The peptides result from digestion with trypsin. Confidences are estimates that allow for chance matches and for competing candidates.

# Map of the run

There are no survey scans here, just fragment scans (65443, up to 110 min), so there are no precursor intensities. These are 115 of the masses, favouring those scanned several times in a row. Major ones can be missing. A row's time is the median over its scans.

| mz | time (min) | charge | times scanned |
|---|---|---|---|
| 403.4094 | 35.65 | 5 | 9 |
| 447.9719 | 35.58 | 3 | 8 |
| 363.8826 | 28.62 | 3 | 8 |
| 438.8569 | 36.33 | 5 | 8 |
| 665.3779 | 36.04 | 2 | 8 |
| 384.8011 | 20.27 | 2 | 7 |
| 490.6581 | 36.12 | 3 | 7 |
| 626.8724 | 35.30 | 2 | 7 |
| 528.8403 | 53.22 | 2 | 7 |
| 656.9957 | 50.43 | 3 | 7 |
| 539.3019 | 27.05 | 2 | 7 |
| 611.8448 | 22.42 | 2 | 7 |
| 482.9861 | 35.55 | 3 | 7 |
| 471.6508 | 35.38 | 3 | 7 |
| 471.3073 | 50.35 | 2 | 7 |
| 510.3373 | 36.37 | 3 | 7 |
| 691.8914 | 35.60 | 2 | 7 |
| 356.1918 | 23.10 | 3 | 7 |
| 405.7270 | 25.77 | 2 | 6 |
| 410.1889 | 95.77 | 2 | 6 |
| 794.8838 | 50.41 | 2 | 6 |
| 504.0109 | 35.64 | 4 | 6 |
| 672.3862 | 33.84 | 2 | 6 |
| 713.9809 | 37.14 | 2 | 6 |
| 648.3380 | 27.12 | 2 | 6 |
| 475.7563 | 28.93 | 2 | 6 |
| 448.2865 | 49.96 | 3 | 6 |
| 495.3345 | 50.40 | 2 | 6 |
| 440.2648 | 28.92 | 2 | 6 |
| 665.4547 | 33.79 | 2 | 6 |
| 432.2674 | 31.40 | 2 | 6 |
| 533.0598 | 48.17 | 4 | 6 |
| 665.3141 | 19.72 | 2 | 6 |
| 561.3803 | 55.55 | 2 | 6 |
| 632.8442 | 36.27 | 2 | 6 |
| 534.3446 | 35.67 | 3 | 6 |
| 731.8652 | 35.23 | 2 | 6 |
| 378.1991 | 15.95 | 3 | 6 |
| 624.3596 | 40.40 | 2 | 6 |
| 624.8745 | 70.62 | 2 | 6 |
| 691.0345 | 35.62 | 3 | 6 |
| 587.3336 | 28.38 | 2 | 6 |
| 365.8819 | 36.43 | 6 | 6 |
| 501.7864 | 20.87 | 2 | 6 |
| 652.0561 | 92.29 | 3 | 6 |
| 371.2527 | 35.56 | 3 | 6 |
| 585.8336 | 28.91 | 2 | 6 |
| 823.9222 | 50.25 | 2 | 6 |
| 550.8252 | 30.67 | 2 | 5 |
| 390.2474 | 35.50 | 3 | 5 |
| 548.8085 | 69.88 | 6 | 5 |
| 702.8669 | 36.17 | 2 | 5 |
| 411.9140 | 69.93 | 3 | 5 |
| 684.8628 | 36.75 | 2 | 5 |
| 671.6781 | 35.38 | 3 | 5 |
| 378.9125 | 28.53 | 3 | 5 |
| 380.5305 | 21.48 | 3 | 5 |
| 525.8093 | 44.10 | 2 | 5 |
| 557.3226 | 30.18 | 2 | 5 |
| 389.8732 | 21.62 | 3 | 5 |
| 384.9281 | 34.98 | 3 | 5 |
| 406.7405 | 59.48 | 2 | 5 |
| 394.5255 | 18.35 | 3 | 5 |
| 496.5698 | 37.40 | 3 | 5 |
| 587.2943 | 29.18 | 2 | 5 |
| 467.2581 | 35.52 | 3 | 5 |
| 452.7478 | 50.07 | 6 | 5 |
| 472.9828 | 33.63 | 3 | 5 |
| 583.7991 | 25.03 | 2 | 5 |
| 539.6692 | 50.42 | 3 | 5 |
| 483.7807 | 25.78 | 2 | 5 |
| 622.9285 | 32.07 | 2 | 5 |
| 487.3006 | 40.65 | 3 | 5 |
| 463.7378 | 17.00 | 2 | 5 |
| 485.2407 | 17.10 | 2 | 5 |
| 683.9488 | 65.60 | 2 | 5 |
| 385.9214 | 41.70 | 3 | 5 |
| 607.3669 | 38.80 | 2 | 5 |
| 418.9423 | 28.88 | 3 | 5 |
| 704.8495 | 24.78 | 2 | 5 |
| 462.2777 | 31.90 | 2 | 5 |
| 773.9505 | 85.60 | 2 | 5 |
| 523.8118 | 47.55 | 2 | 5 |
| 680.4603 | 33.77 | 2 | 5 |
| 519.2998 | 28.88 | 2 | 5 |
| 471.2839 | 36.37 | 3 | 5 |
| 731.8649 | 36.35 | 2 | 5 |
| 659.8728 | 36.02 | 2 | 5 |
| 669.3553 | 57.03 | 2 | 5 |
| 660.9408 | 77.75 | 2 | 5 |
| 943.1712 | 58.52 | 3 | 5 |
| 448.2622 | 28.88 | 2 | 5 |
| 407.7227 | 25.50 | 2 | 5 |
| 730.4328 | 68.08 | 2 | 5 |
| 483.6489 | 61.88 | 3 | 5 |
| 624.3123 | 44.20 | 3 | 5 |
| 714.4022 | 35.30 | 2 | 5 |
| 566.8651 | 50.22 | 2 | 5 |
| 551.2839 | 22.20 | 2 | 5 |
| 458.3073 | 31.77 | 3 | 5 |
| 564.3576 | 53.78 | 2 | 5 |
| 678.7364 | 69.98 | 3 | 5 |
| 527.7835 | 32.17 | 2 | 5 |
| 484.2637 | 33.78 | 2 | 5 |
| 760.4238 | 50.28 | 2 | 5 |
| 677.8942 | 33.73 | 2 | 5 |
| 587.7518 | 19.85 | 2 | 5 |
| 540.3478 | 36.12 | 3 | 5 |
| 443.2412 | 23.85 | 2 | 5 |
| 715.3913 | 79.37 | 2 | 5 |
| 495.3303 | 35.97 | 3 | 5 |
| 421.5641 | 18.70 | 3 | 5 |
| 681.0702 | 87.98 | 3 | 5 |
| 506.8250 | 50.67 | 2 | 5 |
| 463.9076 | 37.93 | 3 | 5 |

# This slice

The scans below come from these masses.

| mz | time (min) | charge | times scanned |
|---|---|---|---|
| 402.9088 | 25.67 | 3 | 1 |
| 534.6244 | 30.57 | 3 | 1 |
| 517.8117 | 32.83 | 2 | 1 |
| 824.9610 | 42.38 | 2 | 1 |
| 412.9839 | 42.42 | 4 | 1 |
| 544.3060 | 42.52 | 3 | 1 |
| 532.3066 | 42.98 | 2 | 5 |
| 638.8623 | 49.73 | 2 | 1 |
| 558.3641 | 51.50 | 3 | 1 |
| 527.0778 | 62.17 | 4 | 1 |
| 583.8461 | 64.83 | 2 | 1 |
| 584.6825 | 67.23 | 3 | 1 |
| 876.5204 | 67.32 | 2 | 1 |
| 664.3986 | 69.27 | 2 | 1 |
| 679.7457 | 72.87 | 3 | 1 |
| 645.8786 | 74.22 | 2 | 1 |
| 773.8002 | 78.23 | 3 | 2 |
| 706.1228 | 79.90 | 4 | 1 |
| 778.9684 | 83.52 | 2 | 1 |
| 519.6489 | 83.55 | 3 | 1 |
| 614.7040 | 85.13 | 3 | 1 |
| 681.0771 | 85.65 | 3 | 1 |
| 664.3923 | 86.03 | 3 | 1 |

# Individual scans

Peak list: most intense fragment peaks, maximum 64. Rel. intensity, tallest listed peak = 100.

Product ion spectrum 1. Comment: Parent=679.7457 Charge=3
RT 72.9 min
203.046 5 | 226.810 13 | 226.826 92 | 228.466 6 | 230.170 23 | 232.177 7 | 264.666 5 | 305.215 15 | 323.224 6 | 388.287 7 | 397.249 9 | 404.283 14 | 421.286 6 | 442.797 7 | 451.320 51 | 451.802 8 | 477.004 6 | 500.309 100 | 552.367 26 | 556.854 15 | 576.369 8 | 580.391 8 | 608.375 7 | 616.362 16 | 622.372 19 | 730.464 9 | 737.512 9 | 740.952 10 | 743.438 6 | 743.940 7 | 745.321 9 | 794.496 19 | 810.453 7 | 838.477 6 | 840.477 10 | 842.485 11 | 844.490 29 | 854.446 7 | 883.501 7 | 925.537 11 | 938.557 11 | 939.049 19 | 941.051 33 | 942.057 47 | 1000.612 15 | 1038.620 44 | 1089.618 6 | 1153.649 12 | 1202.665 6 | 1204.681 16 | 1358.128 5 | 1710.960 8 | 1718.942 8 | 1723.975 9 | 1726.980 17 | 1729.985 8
Fragment annotation: whole tag (305.215) | b_2^2+ (442.797) | y_1 (451.320) | b_3^2+ (500.309) | y_2 (552.367) | b_4^2+ (556.854) | b_5^2+ (622.372) | b_1 (737.512) | b_7^2+ (743.438) | b_7^2+ 13C (743.940) | y_4 (794.496) | y_5 (925.537) | y_6 (1038.620) | y_7 (1153.649)
Candidates, best first:
1. (tmtpro)-K(tmtpro)FN(deam)LMLETK(tmtpro) [99%]

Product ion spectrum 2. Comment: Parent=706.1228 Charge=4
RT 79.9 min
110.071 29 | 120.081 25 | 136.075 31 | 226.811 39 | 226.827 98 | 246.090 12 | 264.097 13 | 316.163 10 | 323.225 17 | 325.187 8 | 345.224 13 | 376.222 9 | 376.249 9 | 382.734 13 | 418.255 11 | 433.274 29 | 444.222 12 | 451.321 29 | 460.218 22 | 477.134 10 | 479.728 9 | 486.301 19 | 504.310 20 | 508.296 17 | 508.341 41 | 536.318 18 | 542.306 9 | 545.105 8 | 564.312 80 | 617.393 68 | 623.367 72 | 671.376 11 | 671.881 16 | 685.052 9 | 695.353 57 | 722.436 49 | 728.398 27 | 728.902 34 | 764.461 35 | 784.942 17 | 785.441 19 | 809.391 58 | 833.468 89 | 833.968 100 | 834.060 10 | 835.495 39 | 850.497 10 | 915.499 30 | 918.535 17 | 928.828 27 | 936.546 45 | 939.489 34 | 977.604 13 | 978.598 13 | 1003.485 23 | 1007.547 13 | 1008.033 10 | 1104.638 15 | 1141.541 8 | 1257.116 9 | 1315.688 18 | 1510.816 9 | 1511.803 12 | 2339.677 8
Fragment annotation: Imm-Y (136.075) | internal PLN (325.187) | b_1 (376.249) | b_2 (433.274) | y_4 (486.301) | a_3 (536.318) | b_3 (564.312) | y_8^2+ (671.376) | y_8^2+ 13C (671.881) | b_4 (695.353) | y_9^2+ (728.398) | y_9^2+ 13C (728.902) | y_10^2+ (784.942) | y_10^2+ 13C (785.441) | b_5 (809.391) | y_11^2+ (833.468) | y_11^2+ 13C (833.968)
Candidates, best first:
1. (tmtpro)-AGMMNPSYPLNYMEK(tmtpro)PLTR [99%]

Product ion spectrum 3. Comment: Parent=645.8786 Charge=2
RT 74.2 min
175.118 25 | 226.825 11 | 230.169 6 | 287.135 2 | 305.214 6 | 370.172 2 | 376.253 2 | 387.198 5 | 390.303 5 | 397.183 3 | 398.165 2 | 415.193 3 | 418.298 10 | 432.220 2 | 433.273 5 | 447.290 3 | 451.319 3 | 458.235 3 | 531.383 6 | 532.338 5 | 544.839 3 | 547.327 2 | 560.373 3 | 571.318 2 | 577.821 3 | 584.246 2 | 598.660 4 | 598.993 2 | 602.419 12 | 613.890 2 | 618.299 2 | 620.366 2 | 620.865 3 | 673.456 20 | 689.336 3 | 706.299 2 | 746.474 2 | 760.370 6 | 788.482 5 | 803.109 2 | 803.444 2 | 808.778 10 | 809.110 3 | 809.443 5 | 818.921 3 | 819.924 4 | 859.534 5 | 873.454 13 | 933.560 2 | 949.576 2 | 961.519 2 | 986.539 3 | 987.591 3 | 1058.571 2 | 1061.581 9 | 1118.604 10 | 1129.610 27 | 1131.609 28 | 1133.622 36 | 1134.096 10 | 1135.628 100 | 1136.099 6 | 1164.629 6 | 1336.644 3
Fragment annotation: y_1 (175.118) | y_2-17 (287.135) | whole tag (305.214) | a_1 (390.303) | y_3-17 (415.193) | b_1 (418.298) | y_3 (432.220) | b_2 (531.383) | b_3 (602.419) | y_4 (618.299) | b_4 (673.456) | y_5 (689.336) | y_6 (760.370) | b_5 (859.534) | y_7 (873.454) | b_6 (987.591)
Candidates, best first:
1. (tmtpro)-LLAAWQER [99%]

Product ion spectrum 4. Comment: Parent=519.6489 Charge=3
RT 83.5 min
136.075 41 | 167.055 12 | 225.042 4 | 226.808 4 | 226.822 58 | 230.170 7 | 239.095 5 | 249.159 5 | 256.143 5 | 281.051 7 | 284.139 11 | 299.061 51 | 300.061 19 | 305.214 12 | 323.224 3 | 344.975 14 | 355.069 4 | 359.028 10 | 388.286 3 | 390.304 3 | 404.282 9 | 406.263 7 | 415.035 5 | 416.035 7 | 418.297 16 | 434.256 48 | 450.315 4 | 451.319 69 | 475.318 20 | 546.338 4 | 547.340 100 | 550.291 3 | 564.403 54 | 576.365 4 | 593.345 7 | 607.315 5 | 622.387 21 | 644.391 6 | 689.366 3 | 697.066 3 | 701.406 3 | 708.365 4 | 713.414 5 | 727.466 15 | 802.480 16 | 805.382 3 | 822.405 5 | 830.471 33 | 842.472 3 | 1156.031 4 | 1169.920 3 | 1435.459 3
Fragment annotation: Imm-Y (136.075) | internal PW-28 (256.143) | internal PW (284.139) | whole tag (305.214) | a_1 (406.263) | b_1 (434.256) | y_1 (451.319) | b_2 (547.340) | y_2 (564.403) | b_3 (644.391) | y_3 (727.466) | a_4 (802.480) | b_4 (830.471)
Candidates, best first:
1. (tmtpro)-ELPWYLK(tmtpro) [98%]
Likely interfering peptide: (tmtpro)-VAFINTGFLDR, 3+, precursor 519.63. Ions: b_2 (475.318) | y_5 (607.315) | b_3 (622.387) | y_6 (708.365) | y_7 (822.405)

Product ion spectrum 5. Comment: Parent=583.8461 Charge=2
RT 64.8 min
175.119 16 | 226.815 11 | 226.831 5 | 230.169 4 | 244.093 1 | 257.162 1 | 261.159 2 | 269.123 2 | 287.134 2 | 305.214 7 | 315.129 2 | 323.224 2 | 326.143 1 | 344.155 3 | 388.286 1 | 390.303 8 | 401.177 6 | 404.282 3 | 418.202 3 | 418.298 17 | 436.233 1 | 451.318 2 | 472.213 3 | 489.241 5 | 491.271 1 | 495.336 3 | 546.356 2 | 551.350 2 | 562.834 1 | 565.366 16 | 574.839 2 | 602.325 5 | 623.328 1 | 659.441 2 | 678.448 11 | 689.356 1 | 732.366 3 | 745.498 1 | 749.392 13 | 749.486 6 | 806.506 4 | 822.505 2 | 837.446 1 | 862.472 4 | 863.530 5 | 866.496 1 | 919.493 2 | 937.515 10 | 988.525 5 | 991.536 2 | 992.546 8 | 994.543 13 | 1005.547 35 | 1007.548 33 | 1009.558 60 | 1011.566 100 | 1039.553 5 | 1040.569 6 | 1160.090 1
Fragment annotation: y_1 (175.119) | internal GGE (244.093) | y_2-17 (287.134) | whole tag (305.214) | internal AGGE (315.129) | y_3-17 (344.155) | a_1 (390.303) | y_4-17 (401.177) | y_4 (418.202) | b_1 (418.298) | y_5-17 (472.213) | y_5 (489.241) | b_2 (565.366) | parent-18^2+ (574.839) | y_6 (602.325) | b_3 (678.448) | y_7-17 (732.366) | y_7 (749.392) | b_4 (749.486) | b_5 (806.506) | b_6 (863.530)
Candidates, best first:
1. (tmtpro)-IFLAGGER [99%]

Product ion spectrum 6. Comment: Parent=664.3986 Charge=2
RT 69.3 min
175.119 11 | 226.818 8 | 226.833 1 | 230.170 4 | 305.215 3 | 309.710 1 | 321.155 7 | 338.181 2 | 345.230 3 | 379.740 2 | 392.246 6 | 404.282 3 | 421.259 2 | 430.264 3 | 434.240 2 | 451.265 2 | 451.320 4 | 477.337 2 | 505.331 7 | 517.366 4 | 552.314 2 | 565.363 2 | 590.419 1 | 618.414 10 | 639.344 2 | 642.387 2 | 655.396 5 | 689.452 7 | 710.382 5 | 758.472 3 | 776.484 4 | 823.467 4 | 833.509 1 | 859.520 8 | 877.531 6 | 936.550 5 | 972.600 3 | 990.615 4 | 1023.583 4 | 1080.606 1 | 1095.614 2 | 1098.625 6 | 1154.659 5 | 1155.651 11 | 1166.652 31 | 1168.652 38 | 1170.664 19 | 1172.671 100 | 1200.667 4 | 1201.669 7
Fragment annotation: y_1 (175.119) | whole tag (305.215) | y_2-17 (321.155) | y_2 (338.181) | b_1 (392.246) | y_3-17 (434.240) | y_3 (451.265) | a_2 (477.337) | b_2 (505.331) | y_4 (552.314) | a_3 (590.419) | b_3 (618.414) | y_5 (639.344) | parent-18^2+ (655.396) | b_4 (689.452) | y_6 (710.382) | b_5-18 (758.472) | b_5 (776.484) | y_7 (823.467) | b_6-18 (859.520) | b_6 (877.531) | y_8 (936.550) | b_7-18 (972.600) | b_7 (990.615)
Candidates, best first:
1. (tmtpro)-SLIASTLYR [99%]

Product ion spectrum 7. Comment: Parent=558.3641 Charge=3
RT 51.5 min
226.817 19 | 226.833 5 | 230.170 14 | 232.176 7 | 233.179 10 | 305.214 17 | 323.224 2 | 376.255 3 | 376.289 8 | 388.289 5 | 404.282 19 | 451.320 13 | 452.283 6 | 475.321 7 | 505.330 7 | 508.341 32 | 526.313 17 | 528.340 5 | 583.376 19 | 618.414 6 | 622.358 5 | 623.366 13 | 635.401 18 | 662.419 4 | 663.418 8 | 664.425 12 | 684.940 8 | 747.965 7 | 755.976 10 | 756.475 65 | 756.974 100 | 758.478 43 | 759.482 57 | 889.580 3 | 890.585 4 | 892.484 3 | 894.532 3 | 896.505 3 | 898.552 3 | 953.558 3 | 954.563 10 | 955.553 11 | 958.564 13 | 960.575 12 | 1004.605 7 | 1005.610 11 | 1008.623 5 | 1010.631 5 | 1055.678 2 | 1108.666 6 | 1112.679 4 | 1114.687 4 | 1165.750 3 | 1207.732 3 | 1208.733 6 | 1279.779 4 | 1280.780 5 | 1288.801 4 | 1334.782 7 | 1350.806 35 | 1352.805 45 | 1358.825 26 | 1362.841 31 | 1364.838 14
Fragment annotation: whole tag (305.214) | a_1 (376.289) | b_1 (404.282) | y_1 (451.320) | b_2 (505.330) | y_2 (508.341) | y_4^2+ (528.340) | b_5^2+ (583.376) | b_3 (618.414) | y_3 (623.366) | y_6^2+ (635.401) | y_4 (1055.678) | b_5 (1165.750)
Candidates, best first:
1. (tmtpro)-VTLK(tmtpro)DGK(tmtpro) [99%]

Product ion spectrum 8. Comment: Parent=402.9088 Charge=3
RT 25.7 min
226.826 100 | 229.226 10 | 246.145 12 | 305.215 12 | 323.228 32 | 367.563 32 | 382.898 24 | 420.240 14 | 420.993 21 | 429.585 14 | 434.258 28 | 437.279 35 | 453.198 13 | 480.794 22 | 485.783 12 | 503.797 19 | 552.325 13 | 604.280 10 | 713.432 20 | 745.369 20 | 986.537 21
Fragment annotation: none made
Candidates, best first: unidentified

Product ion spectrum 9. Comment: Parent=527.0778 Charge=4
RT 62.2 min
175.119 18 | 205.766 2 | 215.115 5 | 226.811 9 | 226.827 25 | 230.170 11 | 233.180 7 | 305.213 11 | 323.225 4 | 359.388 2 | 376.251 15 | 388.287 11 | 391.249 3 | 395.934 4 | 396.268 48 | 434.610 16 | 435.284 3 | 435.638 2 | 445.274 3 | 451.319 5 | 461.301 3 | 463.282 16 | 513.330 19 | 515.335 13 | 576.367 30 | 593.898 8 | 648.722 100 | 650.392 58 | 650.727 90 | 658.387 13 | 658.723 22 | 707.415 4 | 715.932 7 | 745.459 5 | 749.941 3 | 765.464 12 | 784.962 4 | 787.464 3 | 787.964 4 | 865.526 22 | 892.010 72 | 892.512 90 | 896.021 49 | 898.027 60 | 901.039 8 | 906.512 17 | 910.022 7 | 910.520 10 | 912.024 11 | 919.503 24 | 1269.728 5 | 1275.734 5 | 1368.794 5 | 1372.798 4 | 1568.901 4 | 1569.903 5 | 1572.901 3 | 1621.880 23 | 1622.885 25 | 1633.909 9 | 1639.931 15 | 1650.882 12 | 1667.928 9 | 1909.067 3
Fragment annotation: y_1 (175.119) | whole tag (305.213) | b_1 (376.251) | y_4^3+ (396.268) | y_5^3+ (434.610) | a_2 (435.284) | b_2-18 (445.274) | b_2 (463.282) | b_3 (576.367) | y_4^2+ (593.898) | y_6-17^2+ (707.415) | y_6^2+ (715.932) | b_8^2+ (749.941) | y_7^2+ (765.464) | y_9^2+ (865.526) | b_6 (919.503)
Candidates, best first:
1. (tmtpro)-ASLVEDFK(tmtpro)K(tmtpro)R [99%]

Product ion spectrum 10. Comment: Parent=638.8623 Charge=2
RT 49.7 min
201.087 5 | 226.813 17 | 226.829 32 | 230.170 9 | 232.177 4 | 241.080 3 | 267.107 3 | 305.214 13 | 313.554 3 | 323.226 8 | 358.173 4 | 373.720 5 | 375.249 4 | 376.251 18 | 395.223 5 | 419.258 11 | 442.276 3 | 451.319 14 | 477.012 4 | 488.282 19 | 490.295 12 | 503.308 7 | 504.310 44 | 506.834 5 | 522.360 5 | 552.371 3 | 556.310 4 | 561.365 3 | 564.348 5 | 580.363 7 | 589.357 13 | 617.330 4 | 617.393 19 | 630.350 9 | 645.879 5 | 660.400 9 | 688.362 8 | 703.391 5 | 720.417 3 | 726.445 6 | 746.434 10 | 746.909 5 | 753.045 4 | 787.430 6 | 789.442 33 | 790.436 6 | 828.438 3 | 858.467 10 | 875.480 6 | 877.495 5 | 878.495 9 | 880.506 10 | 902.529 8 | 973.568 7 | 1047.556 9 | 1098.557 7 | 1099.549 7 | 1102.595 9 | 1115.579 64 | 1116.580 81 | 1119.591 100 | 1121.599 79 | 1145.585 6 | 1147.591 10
Fragment annotation: whole tag (305.214) | y_3-17 (358.173) | b_1 (419.258) | y_4 (488.282) | b_2 (490.295) | a_3 (561.365) | b_3 (589.357) | y_5 (617.330) | parent-17^2+ (630.350) | b_4 (660.400) | y_6 (688.362) | y_7 (787.430) | b_5 (789.442) | y_8 (858.467) | b_6 (902.529) | b_7 (973.568)
Candidates, best first:
1. (tmtpro)-NAVAEIAER [99%]

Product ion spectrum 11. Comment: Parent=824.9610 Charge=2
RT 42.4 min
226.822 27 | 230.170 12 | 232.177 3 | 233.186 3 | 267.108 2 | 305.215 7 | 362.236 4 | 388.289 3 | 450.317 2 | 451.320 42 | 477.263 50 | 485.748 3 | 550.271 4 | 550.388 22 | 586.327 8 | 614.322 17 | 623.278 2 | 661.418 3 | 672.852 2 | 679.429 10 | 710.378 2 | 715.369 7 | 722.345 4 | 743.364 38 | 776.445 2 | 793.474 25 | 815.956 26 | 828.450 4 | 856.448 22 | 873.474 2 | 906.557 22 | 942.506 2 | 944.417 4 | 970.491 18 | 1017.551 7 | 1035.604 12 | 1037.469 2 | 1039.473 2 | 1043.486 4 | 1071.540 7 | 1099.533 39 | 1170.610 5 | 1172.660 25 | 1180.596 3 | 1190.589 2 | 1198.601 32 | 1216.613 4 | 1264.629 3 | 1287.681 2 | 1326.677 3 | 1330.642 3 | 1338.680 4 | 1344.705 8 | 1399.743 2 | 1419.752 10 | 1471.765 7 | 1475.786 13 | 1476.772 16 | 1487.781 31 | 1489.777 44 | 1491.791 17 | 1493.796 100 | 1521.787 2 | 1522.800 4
Fragment annotation: internal HE (267.108) | whole tag (305.215) | b_1 (362.236) | y_1 (451.320) | b_2 (477.263) | b_6^2+ (485.748) | b_7^2+ (550.271) | y_2 (550.388) | a_3 (586.327) | b_3 (614.322) | y_3-18 (661.418) | y_3 (679.429) | a_4 (715.369) | b_4 (743.364) | y_4-17 (776.445) | y_4 (793.474) | parent-18^2+ (815.956) | a_5 (828.450) | b_5 (856.448) | y_5 (906.557) | b_6 (970.491) | y_6 (1035.604) | a_7 (1071.540) | b_7 (1099.533) | a_8 (1170.610) | y_7 (1172.660) | b_8-18 (1180.596) | b_8 (1198.601) | y_8 (1287.681)
Candidates, best first:
1. (tmtpro)-GDHELNEVK(tmtpro) [99%]

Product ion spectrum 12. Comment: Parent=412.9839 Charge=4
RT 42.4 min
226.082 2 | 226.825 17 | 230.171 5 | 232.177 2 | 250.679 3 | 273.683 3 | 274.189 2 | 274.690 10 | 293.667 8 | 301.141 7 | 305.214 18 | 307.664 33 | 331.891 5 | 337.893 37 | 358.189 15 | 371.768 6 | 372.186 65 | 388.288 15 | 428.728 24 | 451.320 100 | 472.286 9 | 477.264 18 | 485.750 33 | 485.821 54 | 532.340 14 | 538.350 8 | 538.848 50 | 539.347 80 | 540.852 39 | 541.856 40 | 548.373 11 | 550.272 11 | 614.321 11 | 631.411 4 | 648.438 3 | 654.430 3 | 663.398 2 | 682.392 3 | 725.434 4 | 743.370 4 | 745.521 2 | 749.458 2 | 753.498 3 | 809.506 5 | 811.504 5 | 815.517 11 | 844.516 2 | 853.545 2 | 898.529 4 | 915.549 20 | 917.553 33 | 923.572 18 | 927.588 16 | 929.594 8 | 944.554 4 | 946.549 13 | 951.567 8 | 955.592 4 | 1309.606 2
Same neutral mass as scan 11, at another charge and at about the same time. Recurring here: scan 11's b_2, b_3, b_4, b_6^2+, b_7^2+ and y_1.
Fragment annotation: whole tag (305.214) | b_3^2+ (307.664) | b_4^2+ (372.186) | b_5^2+ (428.728) | y_1 (451.320) | b_2 (477.264) | b_6^2+ (485.750) | b_7^2+ (550.272) | b_3 (614.321) | b_4 (743.370)
Candidates, best first:
1. (tmtpro)-GDHELNEVK(tmtpro) [99%]

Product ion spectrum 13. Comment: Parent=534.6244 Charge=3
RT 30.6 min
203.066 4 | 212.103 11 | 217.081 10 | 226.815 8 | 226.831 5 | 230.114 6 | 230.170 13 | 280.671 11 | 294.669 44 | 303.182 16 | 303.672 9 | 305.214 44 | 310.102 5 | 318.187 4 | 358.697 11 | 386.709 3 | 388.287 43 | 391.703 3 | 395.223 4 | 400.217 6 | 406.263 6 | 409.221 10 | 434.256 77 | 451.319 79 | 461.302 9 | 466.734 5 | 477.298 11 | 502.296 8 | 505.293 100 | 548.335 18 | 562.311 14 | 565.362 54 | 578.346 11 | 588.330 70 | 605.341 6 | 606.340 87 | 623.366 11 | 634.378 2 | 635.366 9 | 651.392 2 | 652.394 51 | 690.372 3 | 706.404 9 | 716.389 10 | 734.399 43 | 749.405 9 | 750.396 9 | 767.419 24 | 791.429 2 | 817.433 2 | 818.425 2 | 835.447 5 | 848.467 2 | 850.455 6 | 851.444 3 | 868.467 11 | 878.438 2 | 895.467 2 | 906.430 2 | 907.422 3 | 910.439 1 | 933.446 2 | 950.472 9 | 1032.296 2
Fragment annotation: internal DS (203.066) | internal TQ-18 (212.103) | internal TD (217.081) | internal TQ (230.114) | whole tag (305.214) | y_3-17^2+ (318.187) | a_1 (406.263) | b_1 (434.256) | y_1 (451.319) | a_2 (477.298) | b_2 (505.293) | y_2-17 (548.335) | y_2 (565.362) | a_3 (578.346) | b_3-18 (588.330) | b_3 (606.340) | y_3-18 (634.378) | y_3-17 (635.366) | y_3 (652.394) | a_4 (706.404) | b_4-18 (716.389) | b_4 (734.399) | y_4-18 (749.405) | y_4-17 (750.396) | y_4 (767.419) | b_5-18 (817.433) | b_5-17 (818.425) | b_5 (835.447) | y_5-18 (850.455) | y_5-17 (851.444) | y_5 (868.467) | b_6-17 (933.446) | b_6 (950.472)
Candidates, best first:
1. (tmtpro)-EATQTDSNK(tmtpro) [99%]

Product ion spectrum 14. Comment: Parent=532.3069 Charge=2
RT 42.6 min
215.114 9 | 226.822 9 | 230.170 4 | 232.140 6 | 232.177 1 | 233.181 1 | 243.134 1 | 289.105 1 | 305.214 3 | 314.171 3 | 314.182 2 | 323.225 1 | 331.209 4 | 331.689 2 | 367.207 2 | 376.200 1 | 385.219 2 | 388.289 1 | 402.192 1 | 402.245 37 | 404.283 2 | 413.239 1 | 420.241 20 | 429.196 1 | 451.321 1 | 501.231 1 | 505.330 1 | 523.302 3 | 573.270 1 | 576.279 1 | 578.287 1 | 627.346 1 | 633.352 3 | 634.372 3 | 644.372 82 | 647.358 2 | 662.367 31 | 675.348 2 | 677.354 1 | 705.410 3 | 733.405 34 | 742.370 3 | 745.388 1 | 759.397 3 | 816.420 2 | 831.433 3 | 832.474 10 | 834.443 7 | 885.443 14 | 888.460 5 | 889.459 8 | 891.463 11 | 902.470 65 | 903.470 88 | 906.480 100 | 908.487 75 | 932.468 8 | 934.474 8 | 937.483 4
Fragment annotation: y_2-17 (215.114) | y_2 (232.140) | whole tag (305.214) | internal IEA (314.171) | y_3-17 (314.182) | y_3 (331.209) | y_4-17 (385.219) | y_4 (402.245) | internal IEAV (413.239) | b_1 (420.241) | a_2 (505.330) | parent-18^2+ (523.302) | y_6-17 (627.346) | a_3 (634.372) | y_6 (644.372) | b_3 (662.367) | a_4 (705.410) | b_4 (733.405) | b_5 (832.474)
Candidates, best first:
1. (tmtpro)-DIEAVGR [80%]

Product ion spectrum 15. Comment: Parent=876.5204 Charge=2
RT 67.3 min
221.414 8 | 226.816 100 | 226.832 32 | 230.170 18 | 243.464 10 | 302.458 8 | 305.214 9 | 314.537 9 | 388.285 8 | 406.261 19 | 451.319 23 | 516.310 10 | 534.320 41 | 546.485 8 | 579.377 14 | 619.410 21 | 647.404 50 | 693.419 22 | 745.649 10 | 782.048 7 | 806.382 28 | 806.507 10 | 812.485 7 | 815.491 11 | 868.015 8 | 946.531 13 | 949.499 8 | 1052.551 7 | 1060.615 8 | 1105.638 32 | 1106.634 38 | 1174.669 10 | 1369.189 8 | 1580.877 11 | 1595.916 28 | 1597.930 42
Fragment annotation: whole tag (305.214) | b_1 (406.261) | y_1 (451.319) | b_2-18 (516.310) | b_2 (534.320) | y_2 (579.377) | a_3 (619.410) | b_3 (647.404) | y_3 (693.419) | y_4 (806.507) | b_5 (815.491) | b_6 (946.531) | y_7 (1105.638) | y_7 13C (1106.634)
Candidates, best first:
1. (tmtpro)-TQLPAMLNQK(tmtpro) [99%]

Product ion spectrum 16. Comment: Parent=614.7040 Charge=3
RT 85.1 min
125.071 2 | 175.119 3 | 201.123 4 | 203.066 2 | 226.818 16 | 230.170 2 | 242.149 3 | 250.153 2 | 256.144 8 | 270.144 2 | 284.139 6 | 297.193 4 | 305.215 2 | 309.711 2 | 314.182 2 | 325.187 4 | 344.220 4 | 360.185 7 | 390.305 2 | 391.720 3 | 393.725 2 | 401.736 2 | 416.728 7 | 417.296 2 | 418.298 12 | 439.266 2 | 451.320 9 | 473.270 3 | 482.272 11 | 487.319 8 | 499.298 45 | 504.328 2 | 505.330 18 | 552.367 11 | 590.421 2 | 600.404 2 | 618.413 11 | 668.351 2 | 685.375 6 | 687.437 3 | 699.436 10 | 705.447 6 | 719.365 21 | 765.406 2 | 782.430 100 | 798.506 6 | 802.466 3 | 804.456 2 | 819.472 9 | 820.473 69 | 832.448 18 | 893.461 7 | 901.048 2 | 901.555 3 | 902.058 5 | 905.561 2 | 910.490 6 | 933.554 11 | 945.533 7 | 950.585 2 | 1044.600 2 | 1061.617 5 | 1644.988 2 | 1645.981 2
Fragment annotation: whole tag (305.215) | y_1 (451.320) | b_2-18 (473.270) | y_2 (552.367) | y_3 (699.436) | b_5 (719.365) | y_4 (798.506) | a_6 (804.456) | b_6 (832.448) | b_7 (945.533) | b_8 (1044.600)
Candidates, best first:
1. (tmtpro)-ADGNGLLVVFTK(tmtpro) [99%]
Likely interfering peptide: (tmtpro)-LSLSDLQPWPAGVR, 3+, precursor 615.02. Ions: y_1 (175.119) | y_5 (499.298) | b_2 (505.330) | b_3 (618.413) | y_6 (685.375) | b_4 (705.447) | y_7 (782.430) | b_5 (820.473) | y_8 (910.490) | b_6 (933.554) | b_7 (1061.617)

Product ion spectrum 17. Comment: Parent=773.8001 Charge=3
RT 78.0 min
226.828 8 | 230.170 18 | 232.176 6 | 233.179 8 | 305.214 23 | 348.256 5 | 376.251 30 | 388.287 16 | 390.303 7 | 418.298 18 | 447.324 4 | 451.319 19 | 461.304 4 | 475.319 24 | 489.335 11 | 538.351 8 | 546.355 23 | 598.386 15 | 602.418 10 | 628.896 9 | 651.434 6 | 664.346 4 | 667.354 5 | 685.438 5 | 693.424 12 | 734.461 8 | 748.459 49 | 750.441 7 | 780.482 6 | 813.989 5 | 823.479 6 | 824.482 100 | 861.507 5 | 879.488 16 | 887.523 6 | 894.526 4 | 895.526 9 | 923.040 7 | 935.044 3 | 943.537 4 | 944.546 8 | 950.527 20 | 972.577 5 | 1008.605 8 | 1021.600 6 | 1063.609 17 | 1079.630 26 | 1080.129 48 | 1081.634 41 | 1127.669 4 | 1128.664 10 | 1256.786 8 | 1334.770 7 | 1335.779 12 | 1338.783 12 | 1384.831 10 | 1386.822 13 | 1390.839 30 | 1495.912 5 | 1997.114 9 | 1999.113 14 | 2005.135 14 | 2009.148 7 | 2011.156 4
Fragment annotation: whole tag (305.214) | a_1 (348.256) | b_1 (376.251) | a_2 (447.324) | y_1 (451.319) | b_2 (475.319) | b_3 (546.355) | y_2 (598.386) | y_5^2+ (628.896) | y_6^2+ (685.438) | b_4 (693.424) | b_9^2+ (748.459) | b_5 (750.441) | y_9^2+ (813.989) | y_4 (824.482) | b_11^2+ (861.507) | b_6 (879.488) | y_10^2+ (887.523) | y_11^2+ (923.040) | b_12^2+ (935.044) | b_7 (950.527) | y_12^2+ (972.577) | b_8 (1063.609) | y_5 (1256.786) | b_9 (1495.912)
Candidates, best first:
1. (tmtpro)-AVAFGEALK(tmtpro)PEFK(tmtpro) [99%]
Likely interfering peptide: (tmtpro)-IALYELSK(tmtpro), 2+, precursor 772.98. Ions: b_2 (489.335) | y_2 (538.351) | b_3 (602.418) | y_3 (651.434) | y_4 (780.482) | b_5 (894.526) | y_5 (943.537) | y_7 (1127.669)

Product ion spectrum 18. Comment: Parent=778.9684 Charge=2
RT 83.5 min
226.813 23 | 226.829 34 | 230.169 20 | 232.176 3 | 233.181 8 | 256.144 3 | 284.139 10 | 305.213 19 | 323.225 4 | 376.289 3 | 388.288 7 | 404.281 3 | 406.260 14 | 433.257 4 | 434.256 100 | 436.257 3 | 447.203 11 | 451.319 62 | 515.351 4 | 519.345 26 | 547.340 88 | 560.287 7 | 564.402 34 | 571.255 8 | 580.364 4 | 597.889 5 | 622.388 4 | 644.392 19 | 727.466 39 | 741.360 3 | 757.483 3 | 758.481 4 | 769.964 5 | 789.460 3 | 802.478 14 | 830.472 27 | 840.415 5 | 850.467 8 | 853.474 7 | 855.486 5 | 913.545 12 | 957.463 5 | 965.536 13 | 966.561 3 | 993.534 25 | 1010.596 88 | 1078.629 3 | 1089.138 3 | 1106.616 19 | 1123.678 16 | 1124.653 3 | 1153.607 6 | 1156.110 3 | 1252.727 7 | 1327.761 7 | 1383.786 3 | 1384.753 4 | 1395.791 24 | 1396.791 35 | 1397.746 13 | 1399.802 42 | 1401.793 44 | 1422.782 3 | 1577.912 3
The same neutral mass as scan 4, in a different charge state and at about the same time. Recurring here: that scan's b_1, b_2, b_3, b_4, y_1, y_2 and y_3.
Fragment annotation: internal PW-28 (256.144) | internal PW (284.139) | whole tag (305.213) | a_1 (406.260) | b_1 (434.256) | internal PWY (447.203) | y_1 (451.319) | a_2 (519.345) | b_2 (547.340) | internal LPWY (560.287) | y_2 (564.402) | b_3 (644.392) | y_3 (727.466) | parent-18^2+ (769.964) | a_4 (802.478) | b_4 (830.472) | y_4 (913.545) | a_5 (965.536) | b_5 (993.534) | y_5 (1010.596) | a_6 (1078.629) | b_6 (1106.616) | y_6 (1123.678)
Candidates, best first:
1. (tmtpro)-ELPWYLK(tmtpro) [99%]

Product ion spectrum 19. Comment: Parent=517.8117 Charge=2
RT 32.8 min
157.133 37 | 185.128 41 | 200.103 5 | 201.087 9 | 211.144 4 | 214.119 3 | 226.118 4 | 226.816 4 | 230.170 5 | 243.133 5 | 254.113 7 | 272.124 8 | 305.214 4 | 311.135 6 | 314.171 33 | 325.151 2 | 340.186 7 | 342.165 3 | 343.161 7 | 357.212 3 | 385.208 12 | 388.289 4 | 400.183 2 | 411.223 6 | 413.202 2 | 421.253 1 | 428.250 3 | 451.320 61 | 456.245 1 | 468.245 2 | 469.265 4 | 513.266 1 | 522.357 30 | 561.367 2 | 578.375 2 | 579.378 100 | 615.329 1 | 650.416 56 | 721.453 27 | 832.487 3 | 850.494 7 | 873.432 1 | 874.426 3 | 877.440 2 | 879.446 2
Fragment annotation: a_2 (157.133) | b_2 (185.128) | internal AAG (200.103) | internal EA (201.087) | internal LE (243.133) | internal EAA-18 (254.113) | internal EAA (272.124) | whole tag (305.214) | b_3 (314.171) | a_4 (357.212) | b_4 (385.208) | a_5 (428.250) | y_1 (451.320) | b_5 (456.245) | b_6 (513.266) | y_2 (522.357) | y_3-18 (561.367) | y_3 (579.378) | y_4 (650.416) | y_5 (721.453) | y_6-18 (832.487) | y_6 (850.494)
Candidates, best first:
1. ALEAAGAK(tmtpro) [99%]

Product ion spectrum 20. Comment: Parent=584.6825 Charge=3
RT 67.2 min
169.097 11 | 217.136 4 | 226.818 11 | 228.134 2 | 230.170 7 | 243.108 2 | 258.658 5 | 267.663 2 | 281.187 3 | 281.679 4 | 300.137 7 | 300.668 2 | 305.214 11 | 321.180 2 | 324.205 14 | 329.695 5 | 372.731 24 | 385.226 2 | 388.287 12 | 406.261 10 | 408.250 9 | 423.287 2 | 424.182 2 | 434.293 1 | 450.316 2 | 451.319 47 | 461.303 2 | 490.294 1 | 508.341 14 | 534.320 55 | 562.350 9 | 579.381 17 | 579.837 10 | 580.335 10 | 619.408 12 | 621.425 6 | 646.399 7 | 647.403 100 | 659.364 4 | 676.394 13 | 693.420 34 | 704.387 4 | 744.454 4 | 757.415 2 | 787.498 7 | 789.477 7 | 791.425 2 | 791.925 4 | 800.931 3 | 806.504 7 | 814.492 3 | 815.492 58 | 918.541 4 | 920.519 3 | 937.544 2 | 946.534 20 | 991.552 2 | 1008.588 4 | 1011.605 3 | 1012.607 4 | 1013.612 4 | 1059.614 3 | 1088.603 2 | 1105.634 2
Same neutral mass as scan 15, at another charge and at about the same time. Shared peaks include that scan's b_3, b_5, b_6, y_1, y_2, y_3, y_4 and y_7.
Fragment annotation: internal PA (169.097) | internal LN (228.134) | internal NQ (243.108) | y_2-17^2+ (281.679) | internal PAM (300.137) | whole tag (305.214) | b_1 (406.261) | y_1-17 (434.293) | y_1 (451.319) | b_2 (534.320) | y_2-17 (562.350) | y_2 (579.381) | a_3 (619.408) | b_3 (647.403) | y_3-17 (676.394) | y_3 (693.420) | b_4 (744.454) | a_5 (787.498) | y_4-17 (789.477) | y_4 (806.504) | b_5 (815.492) | a_6 (918.541) | y_5-17 (920.519) | y_5 (937.544) | b_6 (946.534) | y_6-17 (991.552) | y_6 (1008.588) | b_7 (1059.614) | y_7-17 (1088.603) | y_7 (1105.634)
Candidates, best first:
1. (tmtpro)-TQLPAMLNQK(tmtpro) [99%]

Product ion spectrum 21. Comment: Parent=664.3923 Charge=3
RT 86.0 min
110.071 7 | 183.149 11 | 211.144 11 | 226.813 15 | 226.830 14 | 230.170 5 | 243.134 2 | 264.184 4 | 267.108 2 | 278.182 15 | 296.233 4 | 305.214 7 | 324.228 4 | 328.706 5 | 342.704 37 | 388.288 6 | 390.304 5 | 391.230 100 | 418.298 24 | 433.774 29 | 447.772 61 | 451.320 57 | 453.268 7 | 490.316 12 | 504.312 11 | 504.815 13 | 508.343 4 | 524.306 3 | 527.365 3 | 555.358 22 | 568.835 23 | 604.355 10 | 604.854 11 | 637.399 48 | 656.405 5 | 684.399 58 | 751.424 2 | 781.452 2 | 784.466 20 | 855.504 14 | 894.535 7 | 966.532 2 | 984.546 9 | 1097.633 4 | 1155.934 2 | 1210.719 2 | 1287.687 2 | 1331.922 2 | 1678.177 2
Fragment annotation: Imm-H (110.071) | internal PL-28 (183.149) | internal PL (211.144) | internal IE (243.134) | internal HE (267.108) | b_2^2+ (278.182) | whole tag (305.214) | internal PLI (324.228) | b_3^2+ (342.704) | a_1 (390.304) | b_4^2+ (391.230) | b_1 (418.298) | b_5^2+ (447.772) | y_1 (451.320) | internal EPLI (453.268) | b_6^2+ (504.312) | b_6^2+ 13C (504.815) | internal PLIEA (524.306) | a_2 (527.365) | b_2 (555.358) | b_7^2+ (568.835) | b_8^2+ (604.355) | b_8^2+ 13C (604.854) | y_2 (637.399) | a_3 (656.405) | b_3 (684.399) | b_4 (781.452) | y_3 (784.466) | y_4 (855.504) | b_5 (894.535) | y_5-18 (966.532) | y_5 (984.546) | y_6 (1097.633) | y_7 (1210.719)
Candidates, best first:
1. (tmtpro)-LHEPLIEAFWK(tmtpro) [99%]

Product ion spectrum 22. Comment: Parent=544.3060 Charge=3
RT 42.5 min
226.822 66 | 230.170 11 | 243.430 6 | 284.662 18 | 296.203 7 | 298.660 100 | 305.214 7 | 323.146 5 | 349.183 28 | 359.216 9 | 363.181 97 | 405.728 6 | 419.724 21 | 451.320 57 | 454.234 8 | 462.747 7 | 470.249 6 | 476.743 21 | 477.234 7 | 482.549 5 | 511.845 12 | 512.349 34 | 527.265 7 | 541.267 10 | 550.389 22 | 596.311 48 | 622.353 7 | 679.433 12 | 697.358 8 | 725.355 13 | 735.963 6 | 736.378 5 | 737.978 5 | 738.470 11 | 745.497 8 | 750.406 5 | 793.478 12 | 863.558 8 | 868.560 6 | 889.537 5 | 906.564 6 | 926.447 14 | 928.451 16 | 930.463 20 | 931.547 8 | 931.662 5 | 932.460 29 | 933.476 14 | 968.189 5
Against scan 12, this peptide measures about 18.01 Da lighter. The peaks in common include scan 12's y_1. Moved by the same mass, divided by the ion's charge: scan 12's b_3 to 596.311, b_3^2+ to 298.660, b_4 to 725.355, b_4^2+ to 363.181, b_5^2+ to 419.724.
Fragment annotation: b_3^2+ (298.660) | whole tag (305.214) | b_4^2+ (363.181) | b_5^2+ (419.724) | y_1 (451.320) | b_6^2+ (476.743) | b_7^2+ (541.267) | y_2 (550.389) | b_3 (596.311) | y_3 (679.433) | a_4 (697.358) | b_4 (725.355) | y_4 (793.478) | y_5-17 (889.537) | y_5 (906.564)
Candidates, best first:
1. (tmtpro)-GD(-h2o)HELNEVK(tmtpro) [85%]

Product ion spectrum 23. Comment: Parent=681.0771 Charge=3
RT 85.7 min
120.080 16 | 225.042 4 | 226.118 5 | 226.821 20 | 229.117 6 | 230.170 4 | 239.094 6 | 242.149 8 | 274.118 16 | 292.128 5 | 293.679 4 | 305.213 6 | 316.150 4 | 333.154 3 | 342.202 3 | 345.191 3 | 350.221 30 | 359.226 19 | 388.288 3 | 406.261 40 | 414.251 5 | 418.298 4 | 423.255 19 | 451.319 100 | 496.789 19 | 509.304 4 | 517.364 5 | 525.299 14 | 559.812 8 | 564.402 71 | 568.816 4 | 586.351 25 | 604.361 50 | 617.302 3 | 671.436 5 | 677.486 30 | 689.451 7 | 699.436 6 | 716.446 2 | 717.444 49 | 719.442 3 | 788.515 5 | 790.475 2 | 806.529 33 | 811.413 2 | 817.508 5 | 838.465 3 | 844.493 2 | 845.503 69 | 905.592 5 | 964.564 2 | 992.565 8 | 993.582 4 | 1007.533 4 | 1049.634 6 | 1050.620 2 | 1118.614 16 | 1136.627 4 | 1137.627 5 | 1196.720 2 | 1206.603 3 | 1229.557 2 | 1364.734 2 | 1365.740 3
Fragment annotation: Imm-F (120.080) | internal VE (229.117) | internal LQ (242.149) | internal FGS-18 (274.118) | internal FGS (292.128) | whole tag (305.213) | internal SVE (316.150) | internal QFG (333.154) | internal VEL (342.202) | b_1 (406.261) | y_1 (451.319) | y_2 (564.402) | b_3-18 (586.351) | b_3 (604.361) | y_3 (677.486) | a_4 (689.451) | b_4-18 (699.436) | b_4 (717.444) | y_4-18 (788.515) | y_4 (806.529) | a_5 (817.508) | b_5 (845.503) | y_5 (905.592) | b_6 (992.565) | b_8-18 (1118.614) | b_8 (1136.627) | b_8 13C (1137.627) | y_8 (1196.720) | b_10 (1364.734) | b_10 13C (1365.740)
Candidates, best first:
1. (tmtpro)-TPTLQFGSVELLK(tmtpro) [99%]

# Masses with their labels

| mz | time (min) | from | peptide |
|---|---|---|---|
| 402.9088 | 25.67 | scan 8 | not assigned |
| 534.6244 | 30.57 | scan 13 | (tmtpro)-EATQTDSNK(tmtpro) |
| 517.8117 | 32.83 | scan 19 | ALEAAGAK(tmtpro) |
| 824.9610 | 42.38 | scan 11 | (tmtpro)-GDHELNEVK(tmtpro) |
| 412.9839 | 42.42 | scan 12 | (tmtpro)-GDHELNEVK(tmtpro) |
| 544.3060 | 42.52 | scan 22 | (tmtpro)-GD(-h2o)HELNEVK(tmtpro) |
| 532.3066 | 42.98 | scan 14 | (tmtpro)-DIEAVGR (uncertain) |
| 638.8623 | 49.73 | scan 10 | (tmtpro)-NAVAEIAER |
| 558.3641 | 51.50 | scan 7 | (tmtpro)-VTLK(tmtpro)DGK(tmtpro) |
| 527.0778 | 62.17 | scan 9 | (tmtpro)-ASLVEDFK(tmtpro)K(tmtpro)R |
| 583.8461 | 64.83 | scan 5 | (tmtpro)-IFLAGGER |
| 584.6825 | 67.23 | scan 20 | (tmtpro)-TQLPAMLNQK(tmtpro) |
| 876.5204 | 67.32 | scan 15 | (tmtpro)-TQLPAMLNQK(tmtpro) |
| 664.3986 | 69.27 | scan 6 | (tmtpro)-SLIASTLYR |
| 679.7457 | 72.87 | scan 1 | (tmtpro)-K(tmtpro)FN(deam)LMLETK(tmtpro) |
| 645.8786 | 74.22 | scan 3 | (tmtpro)-LLAAWQER |
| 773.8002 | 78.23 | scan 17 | (tmtpro)-AVAFGEALK(tmtpro)PEFK(tmtpro) |
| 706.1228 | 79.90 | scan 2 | (tmtpro)-AGMMNPSYPLNYMEK(tmtpro)PLTR |
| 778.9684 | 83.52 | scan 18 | (tmtpro)-ELPWYLK(tmtpro) |
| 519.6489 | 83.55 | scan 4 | (tmtpro)-ELPWYLK(tmtpro) |
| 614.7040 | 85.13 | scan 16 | (tmtpro)-ADGNGLLVVFTK(tmtpro) |
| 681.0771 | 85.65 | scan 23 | (tmtpro)-TPTLQFGSVELLK(tmtpro) |
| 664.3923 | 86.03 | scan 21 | (tmtpro)-LHEPLIEAFWK(tmtpro) |